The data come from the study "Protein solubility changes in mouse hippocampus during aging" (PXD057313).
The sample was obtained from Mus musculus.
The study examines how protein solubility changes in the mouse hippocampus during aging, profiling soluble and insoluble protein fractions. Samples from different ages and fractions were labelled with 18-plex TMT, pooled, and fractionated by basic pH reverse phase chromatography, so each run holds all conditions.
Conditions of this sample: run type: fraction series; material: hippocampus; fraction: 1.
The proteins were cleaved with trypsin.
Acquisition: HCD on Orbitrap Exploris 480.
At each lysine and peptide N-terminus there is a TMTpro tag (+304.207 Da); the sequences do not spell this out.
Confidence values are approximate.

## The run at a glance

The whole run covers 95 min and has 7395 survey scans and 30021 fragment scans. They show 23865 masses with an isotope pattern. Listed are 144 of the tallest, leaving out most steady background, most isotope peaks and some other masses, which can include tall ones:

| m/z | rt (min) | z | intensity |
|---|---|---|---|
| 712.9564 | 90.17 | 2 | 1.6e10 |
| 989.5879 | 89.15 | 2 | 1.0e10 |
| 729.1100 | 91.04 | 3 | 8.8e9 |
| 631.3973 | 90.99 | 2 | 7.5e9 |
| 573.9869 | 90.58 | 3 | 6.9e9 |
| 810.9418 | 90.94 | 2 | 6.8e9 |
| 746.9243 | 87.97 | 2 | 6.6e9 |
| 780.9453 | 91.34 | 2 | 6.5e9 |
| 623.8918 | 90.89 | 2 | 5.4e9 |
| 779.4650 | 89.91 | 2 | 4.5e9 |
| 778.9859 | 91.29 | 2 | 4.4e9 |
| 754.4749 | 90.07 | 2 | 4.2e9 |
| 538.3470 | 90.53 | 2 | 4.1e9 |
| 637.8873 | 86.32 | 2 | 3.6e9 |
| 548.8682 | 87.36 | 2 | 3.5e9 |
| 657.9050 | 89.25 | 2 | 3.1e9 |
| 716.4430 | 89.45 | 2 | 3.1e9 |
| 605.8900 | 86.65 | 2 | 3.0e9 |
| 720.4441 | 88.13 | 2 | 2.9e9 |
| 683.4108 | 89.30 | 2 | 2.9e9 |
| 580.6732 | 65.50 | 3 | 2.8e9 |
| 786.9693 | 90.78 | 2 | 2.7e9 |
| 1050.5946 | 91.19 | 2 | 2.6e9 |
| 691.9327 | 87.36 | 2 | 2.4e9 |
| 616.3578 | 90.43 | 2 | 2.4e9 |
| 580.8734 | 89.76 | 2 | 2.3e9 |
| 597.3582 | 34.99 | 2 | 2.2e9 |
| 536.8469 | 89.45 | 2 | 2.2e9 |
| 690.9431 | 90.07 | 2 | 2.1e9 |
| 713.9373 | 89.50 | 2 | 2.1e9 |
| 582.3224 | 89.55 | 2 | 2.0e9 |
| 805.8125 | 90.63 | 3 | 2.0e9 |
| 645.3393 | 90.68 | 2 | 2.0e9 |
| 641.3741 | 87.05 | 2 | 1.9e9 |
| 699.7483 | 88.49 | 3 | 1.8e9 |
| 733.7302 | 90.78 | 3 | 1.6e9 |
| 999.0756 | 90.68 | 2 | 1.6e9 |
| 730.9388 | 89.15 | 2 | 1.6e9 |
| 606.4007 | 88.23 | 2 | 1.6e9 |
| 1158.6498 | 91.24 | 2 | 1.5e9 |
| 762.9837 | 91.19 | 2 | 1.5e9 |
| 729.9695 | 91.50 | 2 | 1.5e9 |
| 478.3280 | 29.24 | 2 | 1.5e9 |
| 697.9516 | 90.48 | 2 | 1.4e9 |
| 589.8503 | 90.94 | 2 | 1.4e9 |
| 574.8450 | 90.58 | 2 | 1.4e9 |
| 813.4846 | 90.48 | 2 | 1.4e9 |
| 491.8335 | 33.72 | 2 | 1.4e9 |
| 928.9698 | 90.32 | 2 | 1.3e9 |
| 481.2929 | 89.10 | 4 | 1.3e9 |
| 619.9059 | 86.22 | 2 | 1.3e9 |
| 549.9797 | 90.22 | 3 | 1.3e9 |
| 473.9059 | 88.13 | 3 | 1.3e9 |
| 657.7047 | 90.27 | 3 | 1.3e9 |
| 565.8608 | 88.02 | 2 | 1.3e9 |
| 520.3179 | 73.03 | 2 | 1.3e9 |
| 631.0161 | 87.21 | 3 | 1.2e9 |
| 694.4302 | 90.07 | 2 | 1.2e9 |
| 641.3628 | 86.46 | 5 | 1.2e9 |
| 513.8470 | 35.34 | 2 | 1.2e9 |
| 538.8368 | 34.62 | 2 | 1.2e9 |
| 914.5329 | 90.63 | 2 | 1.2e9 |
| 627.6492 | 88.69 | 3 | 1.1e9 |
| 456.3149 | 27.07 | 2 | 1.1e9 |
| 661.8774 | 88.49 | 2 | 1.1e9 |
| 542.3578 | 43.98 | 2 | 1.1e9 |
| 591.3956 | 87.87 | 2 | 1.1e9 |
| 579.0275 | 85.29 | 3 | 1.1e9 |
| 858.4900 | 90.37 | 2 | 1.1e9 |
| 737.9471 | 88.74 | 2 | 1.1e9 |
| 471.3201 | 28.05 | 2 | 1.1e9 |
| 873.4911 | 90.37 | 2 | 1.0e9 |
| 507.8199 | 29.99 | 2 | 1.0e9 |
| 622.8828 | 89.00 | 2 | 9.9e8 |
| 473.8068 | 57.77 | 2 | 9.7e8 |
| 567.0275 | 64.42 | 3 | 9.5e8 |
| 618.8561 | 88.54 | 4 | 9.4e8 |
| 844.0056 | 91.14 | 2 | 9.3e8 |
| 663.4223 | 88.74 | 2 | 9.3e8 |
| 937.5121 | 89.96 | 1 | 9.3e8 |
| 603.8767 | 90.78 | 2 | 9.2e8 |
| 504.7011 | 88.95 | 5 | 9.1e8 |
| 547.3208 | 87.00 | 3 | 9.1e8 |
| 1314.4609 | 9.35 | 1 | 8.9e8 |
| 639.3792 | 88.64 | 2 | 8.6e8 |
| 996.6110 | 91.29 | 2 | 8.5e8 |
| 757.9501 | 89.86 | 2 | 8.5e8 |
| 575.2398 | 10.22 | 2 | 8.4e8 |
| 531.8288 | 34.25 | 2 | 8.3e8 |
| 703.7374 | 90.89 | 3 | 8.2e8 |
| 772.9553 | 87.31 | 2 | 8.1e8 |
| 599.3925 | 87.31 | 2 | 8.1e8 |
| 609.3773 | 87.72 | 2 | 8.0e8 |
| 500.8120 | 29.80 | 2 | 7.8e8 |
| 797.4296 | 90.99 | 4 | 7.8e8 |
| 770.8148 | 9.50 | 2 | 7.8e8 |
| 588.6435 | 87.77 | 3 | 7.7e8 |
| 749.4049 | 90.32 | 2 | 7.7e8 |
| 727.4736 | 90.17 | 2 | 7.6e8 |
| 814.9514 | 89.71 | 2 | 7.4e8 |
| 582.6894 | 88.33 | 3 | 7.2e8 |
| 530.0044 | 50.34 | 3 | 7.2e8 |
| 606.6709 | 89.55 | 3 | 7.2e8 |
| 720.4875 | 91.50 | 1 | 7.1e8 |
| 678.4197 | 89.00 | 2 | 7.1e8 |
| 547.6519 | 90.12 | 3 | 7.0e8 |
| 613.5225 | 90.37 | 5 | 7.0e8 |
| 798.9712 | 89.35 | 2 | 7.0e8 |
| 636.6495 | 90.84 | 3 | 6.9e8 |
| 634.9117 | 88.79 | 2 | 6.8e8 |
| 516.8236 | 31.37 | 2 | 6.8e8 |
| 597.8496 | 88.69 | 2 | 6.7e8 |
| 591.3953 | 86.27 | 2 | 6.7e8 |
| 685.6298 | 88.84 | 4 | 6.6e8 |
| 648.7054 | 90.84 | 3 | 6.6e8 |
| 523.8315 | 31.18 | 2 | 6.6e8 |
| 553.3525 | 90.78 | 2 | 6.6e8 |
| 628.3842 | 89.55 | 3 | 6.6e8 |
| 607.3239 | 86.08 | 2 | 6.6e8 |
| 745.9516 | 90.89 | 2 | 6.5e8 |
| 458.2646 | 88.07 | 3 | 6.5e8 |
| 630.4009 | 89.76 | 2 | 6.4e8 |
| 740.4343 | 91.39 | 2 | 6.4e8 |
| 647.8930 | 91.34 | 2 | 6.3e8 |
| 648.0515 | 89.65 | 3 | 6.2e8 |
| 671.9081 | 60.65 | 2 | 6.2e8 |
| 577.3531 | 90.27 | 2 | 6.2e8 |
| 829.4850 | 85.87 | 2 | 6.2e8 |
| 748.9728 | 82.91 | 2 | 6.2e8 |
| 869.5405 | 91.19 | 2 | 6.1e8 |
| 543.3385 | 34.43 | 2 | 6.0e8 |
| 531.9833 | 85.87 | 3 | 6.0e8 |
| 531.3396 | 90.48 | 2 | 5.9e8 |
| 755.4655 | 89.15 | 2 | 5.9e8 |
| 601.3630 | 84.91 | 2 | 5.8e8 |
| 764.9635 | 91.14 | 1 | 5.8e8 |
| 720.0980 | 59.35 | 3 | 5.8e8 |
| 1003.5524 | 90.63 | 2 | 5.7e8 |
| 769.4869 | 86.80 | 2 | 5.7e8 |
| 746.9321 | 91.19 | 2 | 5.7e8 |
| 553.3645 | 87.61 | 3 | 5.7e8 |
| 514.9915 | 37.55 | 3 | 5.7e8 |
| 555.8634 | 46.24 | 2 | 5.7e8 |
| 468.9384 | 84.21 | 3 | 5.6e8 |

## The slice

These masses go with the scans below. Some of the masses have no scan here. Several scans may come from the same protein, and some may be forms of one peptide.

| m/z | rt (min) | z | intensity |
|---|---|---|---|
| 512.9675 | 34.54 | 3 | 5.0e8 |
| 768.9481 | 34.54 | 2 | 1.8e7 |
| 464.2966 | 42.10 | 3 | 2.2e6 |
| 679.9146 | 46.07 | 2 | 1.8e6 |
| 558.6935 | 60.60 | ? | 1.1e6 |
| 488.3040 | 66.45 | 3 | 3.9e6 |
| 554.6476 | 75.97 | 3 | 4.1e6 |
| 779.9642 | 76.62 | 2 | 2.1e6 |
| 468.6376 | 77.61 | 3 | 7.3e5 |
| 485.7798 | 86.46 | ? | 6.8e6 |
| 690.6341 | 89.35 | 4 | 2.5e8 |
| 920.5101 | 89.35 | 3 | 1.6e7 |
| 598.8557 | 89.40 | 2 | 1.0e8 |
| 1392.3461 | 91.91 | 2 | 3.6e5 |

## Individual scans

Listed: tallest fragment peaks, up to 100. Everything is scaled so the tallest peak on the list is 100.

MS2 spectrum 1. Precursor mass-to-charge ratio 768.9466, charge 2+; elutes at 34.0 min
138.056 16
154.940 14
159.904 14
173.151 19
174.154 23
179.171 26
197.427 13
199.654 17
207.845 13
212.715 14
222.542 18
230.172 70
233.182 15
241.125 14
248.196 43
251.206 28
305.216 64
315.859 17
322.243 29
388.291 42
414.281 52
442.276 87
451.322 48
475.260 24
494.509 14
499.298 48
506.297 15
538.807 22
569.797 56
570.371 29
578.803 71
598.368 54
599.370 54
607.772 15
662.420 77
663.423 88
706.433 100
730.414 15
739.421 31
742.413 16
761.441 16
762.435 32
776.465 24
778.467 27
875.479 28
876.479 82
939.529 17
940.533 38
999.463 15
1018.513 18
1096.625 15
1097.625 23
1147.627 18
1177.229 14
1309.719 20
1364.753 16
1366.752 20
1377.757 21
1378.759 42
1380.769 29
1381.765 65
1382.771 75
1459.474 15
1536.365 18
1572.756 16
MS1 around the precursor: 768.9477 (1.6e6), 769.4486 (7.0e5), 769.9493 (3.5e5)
Top candidate: HGVYNPNK
Est. probability: 0.99
What each peak is:
y1	451.32
y3	662.42
y4	776.47
y5	939.53
b1	442.28
b2	499.30
b3	598.37
b5	875.48
a1	414.28
a3	570.37
intact tag	305.22

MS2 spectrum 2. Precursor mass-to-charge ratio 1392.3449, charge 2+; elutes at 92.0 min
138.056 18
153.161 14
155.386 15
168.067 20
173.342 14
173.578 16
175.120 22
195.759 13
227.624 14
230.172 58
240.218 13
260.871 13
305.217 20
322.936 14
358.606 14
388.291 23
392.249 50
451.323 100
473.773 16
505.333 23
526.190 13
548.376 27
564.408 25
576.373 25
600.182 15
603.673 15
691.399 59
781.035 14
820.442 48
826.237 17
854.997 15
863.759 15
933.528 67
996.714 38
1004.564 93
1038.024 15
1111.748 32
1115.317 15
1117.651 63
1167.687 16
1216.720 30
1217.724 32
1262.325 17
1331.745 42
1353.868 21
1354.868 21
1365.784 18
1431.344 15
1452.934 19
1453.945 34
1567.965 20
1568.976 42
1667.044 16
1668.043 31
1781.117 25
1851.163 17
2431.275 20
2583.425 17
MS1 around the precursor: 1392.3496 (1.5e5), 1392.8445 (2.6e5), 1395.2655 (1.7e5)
Top candidate: SLADELALVDVLEDKLK
Est. probability: 0.99
What each peak is:
y1	451.32
y2	564.41
y3	996.71
y4	1111.75
y6	1353.87
y7	1452.93
y8	1567.97
y9	1667.04
y11	1851.16
b1	392.25
b2	505.33
b3	576.37
b4	691.40
b5	820.44
b6	933.53
b7	1004.56
b8	1117.65
b9	1216.72
b10	1331.75
a3	548.38
intact tag	305.22
b9 isotope	1217.72
y6 isotope	1354.87
y9 isotope	1668.04

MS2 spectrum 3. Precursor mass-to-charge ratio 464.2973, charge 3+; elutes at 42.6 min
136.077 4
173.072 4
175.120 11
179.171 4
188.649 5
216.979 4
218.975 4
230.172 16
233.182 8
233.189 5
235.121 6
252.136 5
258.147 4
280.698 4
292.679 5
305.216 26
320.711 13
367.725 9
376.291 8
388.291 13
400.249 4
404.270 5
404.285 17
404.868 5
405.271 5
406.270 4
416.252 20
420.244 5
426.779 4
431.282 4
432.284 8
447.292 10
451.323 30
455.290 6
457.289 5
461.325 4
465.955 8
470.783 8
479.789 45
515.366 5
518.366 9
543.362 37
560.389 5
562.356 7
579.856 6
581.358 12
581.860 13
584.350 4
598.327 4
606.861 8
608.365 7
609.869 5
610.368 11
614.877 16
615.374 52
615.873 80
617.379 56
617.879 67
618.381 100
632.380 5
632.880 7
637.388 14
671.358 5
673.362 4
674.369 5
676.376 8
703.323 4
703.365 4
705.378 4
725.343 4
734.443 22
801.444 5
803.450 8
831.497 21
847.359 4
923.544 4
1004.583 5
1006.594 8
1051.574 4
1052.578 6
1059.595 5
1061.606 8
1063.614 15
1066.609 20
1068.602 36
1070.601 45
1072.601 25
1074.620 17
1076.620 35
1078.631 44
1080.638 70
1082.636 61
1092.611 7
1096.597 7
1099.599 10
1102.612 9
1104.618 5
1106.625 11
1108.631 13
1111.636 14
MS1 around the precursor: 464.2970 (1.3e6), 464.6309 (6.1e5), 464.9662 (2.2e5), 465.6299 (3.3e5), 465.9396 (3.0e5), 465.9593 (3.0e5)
Top candidate: VRPPGEK
Est. probability: 0.90
What each peak is:
y1	451.32
y3	637.39
y4	734.44
y4^2	367.73
y5	831.50
y5^2	416.25
b1	404.29
b2	560.39
b2^2	280.70
b6^2	470.78
y2-H2O	562.36
b2-NH3	543.36
b3-NH3^2	320.71
a1	376.29
intact tag	305.22

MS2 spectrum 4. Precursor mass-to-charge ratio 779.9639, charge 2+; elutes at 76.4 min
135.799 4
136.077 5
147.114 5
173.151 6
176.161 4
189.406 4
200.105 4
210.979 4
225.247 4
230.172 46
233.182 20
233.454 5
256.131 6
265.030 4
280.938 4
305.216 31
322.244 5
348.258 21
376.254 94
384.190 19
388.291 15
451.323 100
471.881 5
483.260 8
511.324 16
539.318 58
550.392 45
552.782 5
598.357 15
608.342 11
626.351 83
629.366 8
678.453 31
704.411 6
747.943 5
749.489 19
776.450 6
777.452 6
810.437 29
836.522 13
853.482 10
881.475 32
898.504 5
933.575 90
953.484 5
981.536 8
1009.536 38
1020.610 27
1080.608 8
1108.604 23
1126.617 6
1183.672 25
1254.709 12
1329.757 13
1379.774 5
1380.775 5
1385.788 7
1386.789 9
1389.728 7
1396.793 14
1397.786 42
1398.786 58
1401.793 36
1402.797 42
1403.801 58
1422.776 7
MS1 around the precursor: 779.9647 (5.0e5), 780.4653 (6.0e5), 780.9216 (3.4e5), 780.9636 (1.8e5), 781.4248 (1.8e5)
Top candidate: AYSPSAQVK
Est. probability: 0.99
What each peak is:
y1	451.32
y2	550.39
y3	678.45
y4	749.49
y5	836.52
y6	933.58
y7	1020.61
y8	1183.67
b1	376.25
b2	539.32
b3	626.35
b5	810.44
b6	881.48
b7	1009.54
b8	1108.60
b3-H2O	608.34
a1	348.26
a2	511.32
a3	598.36
a6	853.48
a7	981.54
a8	1080.61
int AQ	200.11
int PSA	256.13
int PSAQ	384.19
int PSAQV	483.26
imm Y	136.08
intact tag	305.22

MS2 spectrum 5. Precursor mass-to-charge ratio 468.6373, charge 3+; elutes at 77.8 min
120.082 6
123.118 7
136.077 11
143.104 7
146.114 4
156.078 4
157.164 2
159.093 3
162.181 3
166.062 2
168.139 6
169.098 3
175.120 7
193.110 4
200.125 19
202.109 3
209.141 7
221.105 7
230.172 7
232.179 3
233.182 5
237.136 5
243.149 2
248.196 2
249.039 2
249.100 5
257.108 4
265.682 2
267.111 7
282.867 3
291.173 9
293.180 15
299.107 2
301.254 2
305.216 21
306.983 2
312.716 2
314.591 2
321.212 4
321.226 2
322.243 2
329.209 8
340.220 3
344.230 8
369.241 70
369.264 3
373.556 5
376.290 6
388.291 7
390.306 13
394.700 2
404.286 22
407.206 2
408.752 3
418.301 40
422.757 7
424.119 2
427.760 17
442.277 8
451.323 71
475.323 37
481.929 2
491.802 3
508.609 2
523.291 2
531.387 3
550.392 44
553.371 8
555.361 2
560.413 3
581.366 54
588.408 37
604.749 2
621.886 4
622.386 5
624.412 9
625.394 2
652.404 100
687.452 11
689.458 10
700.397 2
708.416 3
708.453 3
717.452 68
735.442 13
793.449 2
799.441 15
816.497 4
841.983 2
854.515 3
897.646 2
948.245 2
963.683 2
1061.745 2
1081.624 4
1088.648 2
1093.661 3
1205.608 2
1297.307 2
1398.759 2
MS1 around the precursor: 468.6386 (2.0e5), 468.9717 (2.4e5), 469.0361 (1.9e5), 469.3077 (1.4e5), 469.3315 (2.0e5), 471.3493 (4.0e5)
Top candidate: VALEHVK
Est. probability: 0.99
What each peak is:
y1	451.32
y2	550.39
y3	687.45
y3^2	344.23
y4	816.50
y4^2	408.75
b1	404.29
b2	475.32
b3	588.41
b4	717.45
b5	854.52
b5^2	427.76
y6-H2O^2	491.80
a1	376.29
a3	560.41
a4	689.46
intact tag	305.22

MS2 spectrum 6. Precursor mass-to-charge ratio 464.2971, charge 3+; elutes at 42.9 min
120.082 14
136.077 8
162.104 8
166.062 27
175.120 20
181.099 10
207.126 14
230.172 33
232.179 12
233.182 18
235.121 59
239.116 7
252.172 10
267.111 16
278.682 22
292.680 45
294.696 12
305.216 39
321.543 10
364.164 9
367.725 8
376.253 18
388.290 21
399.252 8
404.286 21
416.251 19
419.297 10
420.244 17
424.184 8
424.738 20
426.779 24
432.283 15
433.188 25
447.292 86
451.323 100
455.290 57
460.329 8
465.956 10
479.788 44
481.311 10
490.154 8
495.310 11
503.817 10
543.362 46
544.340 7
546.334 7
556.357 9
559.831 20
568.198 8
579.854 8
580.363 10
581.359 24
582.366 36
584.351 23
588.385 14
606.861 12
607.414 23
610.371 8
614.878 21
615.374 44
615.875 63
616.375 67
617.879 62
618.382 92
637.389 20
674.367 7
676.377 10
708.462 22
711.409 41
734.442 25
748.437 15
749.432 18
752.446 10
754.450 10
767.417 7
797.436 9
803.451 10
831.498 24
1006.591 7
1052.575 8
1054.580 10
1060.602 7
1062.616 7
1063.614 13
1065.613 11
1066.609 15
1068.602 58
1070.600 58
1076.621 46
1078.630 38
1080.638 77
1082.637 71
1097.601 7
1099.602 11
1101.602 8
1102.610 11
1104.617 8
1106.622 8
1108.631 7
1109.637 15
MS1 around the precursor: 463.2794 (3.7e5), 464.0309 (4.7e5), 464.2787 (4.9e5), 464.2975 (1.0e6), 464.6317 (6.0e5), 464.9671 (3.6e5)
The same precursor as scan 3 and at about the same time. Shared peaks include scan 3's b1, y1, y3, y4, y4^2, y5 and y5^2.
Top candidate: VRPPGEK
Est. probability: 0.90
What each peak is:
y1	451.32
y2	580.36
y3	637.39
y4	734.44
y4^2	367.73
y5	831.50
y5^2	416.25
b1	404.29
b2-NH3	543.36
intact tag	305.22

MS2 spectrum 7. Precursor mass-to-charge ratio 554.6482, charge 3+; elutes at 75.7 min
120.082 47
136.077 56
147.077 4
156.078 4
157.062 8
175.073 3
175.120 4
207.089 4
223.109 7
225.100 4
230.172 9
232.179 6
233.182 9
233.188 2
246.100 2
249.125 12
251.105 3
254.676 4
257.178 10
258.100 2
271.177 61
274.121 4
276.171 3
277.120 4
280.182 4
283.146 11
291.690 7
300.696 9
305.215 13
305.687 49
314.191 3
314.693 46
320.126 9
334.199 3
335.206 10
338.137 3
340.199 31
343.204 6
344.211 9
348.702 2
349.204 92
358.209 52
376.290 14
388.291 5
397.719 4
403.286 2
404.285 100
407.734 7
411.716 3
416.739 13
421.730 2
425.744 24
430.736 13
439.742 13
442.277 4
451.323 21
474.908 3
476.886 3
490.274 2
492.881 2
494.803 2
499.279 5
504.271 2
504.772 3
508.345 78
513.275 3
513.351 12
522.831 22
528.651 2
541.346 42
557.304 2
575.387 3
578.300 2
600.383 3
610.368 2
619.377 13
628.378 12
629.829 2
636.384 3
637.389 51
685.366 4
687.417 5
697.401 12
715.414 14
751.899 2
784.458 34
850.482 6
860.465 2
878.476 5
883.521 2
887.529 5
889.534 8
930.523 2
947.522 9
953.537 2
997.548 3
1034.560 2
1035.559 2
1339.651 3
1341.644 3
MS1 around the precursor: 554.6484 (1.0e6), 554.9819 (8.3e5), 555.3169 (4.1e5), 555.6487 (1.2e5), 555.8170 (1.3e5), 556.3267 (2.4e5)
Top candidate: VHSSYFEGK
Est. probability: 0.99
What each peak is:
y1	451.32
y2	508.35
y2^2	254.68
y3	637.39
y4	784.46
y5	947.52
y6	1034.56
y8^2	629.83
b1	404.29
b2	541.35
b2^2	271.18
b3	628.38
b3^2	314.69
b4	715.41
b4^2	358.21
b5	878.48
b5^2	439.74
b6^2	513.28
y3-H2O	619.38
b3-H2O	610.37
b3-H2O^2	305.69
b4-H2O	697.40
b4-H2O^2	349.20
b5-H2O	860.47
b5-H2O^2	430.74
b6-H2O^2	504.27
a1	376.29
a2	513.35
a3	600.38
a4	687.42
a5	850.48
int SS-CO	147.08
int SS-H2O	157.06
int SS	175.07
int HS-H2O	207.09
int SY-CO	223.11
int HS	225.10
int FE-CO	249.13
int SY	251.11
int FE	277.12
int SSY-H2O	320.13
int SSY	338.14
imm F	120.08
imm Y	136.08
intact tag	305.22
y6 isotope	1035.56

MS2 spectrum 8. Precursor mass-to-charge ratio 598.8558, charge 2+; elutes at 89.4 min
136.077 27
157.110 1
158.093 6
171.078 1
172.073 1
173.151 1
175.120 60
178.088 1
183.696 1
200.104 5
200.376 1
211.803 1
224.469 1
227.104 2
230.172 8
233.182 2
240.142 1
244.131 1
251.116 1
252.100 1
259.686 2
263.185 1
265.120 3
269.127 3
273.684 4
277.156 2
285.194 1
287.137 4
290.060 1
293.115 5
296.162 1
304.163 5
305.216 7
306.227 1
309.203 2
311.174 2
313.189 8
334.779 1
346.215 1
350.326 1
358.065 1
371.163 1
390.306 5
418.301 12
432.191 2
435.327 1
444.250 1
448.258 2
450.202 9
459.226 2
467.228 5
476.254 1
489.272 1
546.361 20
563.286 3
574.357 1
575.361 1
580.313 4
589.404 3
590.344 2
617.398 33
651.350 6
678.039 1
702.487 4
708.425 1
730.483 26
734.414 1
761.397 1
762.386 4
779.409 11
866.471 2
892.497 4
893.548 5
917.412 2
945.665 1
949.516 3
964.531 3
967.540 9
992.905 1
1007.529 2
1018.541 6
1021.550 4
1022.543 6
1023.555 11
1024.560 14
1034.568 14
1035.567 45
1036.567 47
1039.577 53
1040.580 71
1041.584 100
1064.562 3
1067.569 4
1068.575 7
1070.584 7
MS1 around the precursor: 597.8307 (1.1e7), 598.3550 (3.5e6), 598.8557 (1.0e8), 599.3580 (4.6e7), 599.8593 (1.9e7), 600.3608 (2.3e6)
Top candidate: LQALYER
Est. probability: 0.99
What each peak is:
y1	175.12
y2	304.16
y3	467.23
y4	580.31
y5	651.35
y6	779.41
b1	418.30
b2	546.36
b3	617.40
b4	730.48
b5	893.55
y1-H2O	157.11
y1-NH3	158.09
y2-NH3	287.14
y3-NH3	450.20
y4-NH3	563.29
y6-H2O	761.40
y6-NH3	762.39
a1	390.31
a3	589.40
a4	702.49
precursor-NH3^2	590.34
int QAL	313.19
int QALY	476.25
imm Y	136.08
intact tag	305.22

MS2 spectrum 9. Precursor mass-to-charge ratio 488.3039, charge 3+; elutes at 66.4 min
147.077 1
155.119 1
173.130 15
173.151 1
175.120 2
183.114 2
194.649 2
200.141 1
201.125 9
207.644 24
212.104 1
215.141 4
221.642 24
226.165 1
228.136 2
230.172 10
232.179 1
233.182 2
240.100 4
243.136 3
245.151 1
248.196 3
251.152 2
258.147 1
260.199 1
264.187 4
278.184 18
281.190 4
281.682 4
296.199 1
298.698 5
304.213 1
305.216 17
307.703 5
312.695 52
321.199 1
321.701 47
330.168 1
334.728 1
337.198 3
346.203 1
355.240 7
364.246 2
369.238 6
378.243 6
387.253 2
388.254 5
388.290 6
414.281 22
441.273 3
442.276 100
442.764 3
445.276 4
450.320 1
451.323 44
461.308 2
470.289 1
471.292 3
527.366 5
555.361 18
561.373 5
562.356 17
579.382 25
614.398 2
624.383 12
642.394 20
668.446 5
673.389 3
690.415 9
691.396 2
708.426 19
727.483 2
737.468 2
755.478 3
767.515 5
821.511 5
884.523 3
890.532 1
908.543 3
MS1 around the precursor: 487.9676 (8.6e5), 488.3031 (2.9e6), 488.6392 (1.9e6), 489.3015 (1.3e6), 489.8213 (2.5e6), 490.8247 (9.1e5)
Top candidate: HLSLEQK
Est. probability: 0.99
What each peak is:
y1	451.32
y1^2	226.17
y2	579.38
y3	708.43
y4	821.51
y5	908.54
b1	442.28
b1^2	221.64
b2	555.36
b2^2	278.18
b3	642.39
b3^2	321.70
b4	755.48
b4^2	378.24
b5	884.52
b5^2	442.76
y2-H2O	561.37
y2-NH3	562.36
y2-NH3^2	281.68
y3-H2O	690.42
y3-NH3	691.40
y3-NH3^2	346.20
y5-H2O	890.53
b3-H2O	624.38
b3-H2O^2	312.70
b4-H2O	737.47
b4-H2O^2	369.24
a1	414.28
a2	527.37
a3	614.40
a4	727.48
int LS-CO	173.13
int LS-H2O	183.11
int LS	201.13
int LE-CO	215.14
int LE	243.14
int SLE	330.17
intact tag	305.22

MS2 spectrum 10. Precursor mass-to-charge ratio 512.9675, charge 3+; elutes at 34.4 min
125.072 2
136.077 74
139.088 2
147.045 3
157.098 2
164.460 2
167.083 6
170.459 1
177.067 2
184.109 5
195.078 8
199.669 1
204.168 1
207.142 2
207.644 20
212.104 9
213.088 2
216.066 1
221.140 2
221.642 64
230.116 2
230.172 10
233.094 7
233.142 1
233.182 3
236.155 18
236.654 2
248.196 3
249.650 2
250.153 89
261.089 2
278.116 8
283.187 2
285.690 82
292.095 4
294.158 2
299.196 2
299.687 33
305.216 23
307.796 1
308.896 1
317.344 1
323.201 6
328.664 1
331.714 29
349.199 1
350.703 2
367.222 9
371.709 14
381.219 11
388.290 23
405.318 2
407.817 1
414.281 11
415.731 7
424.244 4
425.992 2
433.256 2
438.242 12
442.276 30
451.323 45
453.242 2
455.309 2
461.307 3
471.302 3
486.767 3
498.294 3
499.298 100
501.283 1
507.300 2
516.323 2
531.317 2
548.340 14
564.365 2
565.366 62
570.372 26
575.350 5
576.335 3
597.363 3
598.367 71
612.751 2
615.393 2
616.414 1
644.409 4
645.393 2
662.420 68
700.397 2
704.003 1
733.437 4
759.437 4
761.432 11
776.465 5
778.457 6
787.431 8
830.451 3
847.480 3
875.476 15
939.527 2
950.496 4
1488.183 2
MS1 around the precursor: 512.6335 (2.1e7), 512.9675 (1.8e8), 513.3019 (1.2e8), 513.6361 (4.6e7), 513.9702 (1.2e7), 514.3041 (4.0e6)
The same neutral mass as scan 1, in a different charge state and at about the same time. Shared peaks include that scan's b1, b2, b3, b5, y1, y3, y4 and y5.
Top candidate: HGVYNPNK
Est. probability: 0.99
What each peak is:
y1	451.32
y2	565.37
y2^2	283.19
y3	662.42
y3^2	331.71
y4	776.47
y5	939.53
b1	442.28
b1^2	221.64
b2	499.30
b2^2	250.15
b3	598.37
b3^2	299.69
b4	761.43
b4^2	381.22
b5	875.48
b5^2	438.24
b6^2	486.77
y2-NH3	548.34
y3-H2O	644.41
y3-NH3	645.39
y3-NH3^2	323.20
y4-NH3	759.44
a1	414.28
a2	471.30
a3	570.37
a4	733.44
a5	847.48
int GV	157.10
int NP-CO	184.11
int NP	212.10
int YN	278.12
imm Y	136.08
intact tag	305.22

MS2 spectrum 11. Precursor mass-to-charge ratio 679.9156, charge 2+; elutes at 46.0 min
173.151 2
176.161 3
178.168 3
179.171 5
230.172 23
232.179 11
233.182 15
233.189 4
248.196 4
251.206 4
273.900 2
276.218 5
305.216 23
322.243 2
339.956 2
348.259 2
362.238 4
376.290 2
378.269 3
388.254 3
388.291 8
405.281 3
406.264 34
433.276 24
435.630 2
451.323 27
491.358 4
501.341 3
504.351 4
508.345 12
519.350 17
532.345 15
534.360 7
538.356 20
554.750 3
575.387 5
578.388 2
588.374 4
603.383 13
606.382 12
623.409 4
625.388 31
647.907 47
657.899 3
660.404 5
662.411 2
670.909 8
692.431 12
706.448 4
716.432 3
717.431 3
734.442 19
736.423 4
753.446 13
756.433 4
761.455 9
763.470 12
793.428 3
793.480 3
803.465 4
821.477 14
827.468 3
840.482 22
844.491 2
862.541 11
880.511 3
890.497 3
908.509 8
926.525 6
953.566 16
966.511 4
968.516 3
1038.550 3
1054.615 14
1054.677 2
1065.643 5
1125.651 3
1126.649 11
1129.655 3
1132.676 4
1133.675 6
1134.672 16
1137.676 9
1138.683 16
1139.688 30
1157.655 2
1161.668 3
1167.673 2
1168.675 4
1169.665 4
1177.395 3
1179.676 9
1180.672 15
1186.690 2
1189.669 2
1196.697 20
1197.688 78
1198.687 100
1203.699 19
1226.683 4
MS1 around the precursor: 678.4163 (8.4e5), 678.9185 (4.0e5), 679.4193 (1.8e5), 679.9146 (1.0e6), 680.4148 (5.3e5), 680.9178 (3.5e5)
Top candidate: TLSQSSK
Est. probability: 0.99
What each peak is:
y1	451.32
y2	538.36
y3	625.39
y4	753.45
y5	840.48
y6	953.57
b1	406.26
b2	519.35
b3	606.38
b4	734.44
b5	821.48
b6	908.51
y4-NH3	736.42
b2-H2O	501.34
b3-H2O	588.37
b4-H2O	716.43
b5-H2O	803.47
b6-H2O	890.50
a1	378.27
a2	491.36
a3	578.39
a4	706.45
a5	793.48
a6	880.51
precursor-H2O^2	670.91
intact tag	305.22
Probably mixed in: QVAGTM(+15.99)K, charge 2, m/z 679.91; its peaks: b2 532.35, b3 603.38, b4 660.40, y4 756.43, b5 761.46, y5 827.47

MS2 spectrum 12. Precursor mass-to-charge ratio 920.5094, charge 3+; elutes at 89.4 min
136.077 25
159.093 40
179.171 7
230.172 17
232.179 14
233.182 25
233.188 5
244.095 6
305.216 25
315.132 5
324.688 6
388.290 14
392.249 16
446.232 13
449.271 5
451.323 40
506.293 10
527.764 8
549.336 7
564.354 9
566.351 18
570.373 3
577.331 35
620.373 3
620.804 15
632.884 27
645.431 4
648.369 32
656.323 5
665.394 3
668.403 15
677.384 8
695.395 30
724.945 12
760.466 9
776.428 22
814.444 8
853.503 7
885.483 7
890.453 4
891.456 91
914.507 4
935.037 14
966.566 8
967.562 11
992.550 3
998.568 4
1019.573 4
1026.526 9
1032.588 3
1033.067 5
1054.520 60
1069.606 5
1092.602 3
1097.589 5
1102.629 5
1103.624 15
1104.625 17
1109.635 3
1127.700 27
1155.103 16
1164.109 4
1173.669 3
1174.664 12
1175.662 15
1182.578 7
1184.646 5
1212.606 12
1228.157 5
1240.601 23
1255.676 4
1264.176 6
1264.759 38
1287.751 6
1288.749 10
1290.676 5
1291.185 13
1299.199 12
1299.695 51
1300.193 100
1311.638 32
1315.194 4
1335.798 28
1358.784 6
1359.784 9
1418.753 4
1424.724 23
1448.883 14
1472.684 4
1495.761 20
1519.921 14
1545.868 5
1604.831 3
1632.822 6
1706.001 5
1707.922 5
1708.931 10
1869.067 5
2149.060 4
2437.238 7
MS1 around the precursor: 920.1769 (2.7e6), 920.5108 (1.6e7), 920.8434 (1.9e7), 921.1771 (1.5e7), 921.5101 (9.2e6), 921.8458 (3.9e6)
Top candidate: SGGAAQDYWALAHKEDK
Est. probability: 0.99
What each peak is:
y1	451.32
y2	566.35
y3	695.40
y4	1127.70
y4^2	564.35
y5	1264.76
y5^2	632.88
y6	1335.80
y6^2	668.40
y7	1448.88
y7^2	724.95
y8	1519.92
y8^2	760.47
y9	1706.00
y9^2	853.50
y10	1869.07
y10^2	935.04
y11^2	992.55
y16^2	1184.65
b1	392.25
b2	449.27
b3	506.29
b4	577.33
b5	648.37
b6	776.43
b7	891.46
b8	1054.52
b9	1240.60
b10	1311.64
b11	1424.72
b12	1495.76
b13	1632.82
b14^2	1033.07
b15^2	1097.59
b16^2	1155.10
y3-H2O	677.38
a4	549.34
a5	620.37
a8	1026.53
a9	1212.61
a13	1604.83
precursor-H2O^3	914.51
int QD	244.10
int AQD	315.13
int HK	570.37
int HKED	814.44
imm Y	136.08
imm W	159.09
intact tag	305.22

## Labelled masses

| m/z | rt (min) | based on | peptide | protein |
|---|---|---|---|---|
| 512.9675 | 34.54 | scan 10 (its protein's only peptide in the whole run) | HGVYNPNK | Mdh2 (rests on one peptide) |
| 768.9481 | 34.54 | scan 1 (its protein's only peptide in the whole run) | HGVYNPNK | Mdh2 (rests on one peptide) |
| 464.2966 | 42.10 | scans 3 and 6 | VRPPGEK | Ophn1 |
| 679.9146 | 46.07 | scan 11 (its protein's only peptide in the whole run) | TLSQSSK | Rbbp6 (rests on one peptide) |
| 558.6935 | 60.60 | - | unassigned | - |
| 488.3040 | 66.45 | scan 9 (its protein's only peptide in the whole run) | HLSLEQK | Eea1 (rests on one peptide) |
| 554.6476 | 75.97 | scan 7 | VHSSYFEGK | Iqsec1 |
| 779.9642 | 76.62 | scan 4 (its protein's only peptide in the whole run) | AYSPSAQVK | Rin1 (rests on one peptide) |
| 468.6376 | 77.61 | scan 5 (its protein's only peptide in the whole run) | VALEHVK | Kif16b (rests on one peptide) |
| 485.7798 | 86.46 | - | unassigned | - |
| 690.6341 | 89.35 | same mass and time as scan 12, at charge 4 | SGGAAQDYWALAHKEDK | Iqsec1 |
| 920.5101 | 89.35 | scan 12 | SGGAAQDYWALAHKEDK | Iqsec1 |
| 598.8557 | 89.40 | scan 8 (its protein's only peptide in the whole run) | LQALYER | L2hgdh (rests on one peptide) |
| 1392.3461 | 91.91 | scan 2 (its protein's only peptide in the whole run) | SLADELALVDVLEDKLK | Ldhb (rests on one peptide) |

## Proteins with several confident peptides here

- Scans 7 and 12: 2 peptides of IQ motif and SEC7 domain-containing protein 1 (Iqsec1, Q8R0S2). These scans cover residues 186-194 and 334-350 of its 961 residues.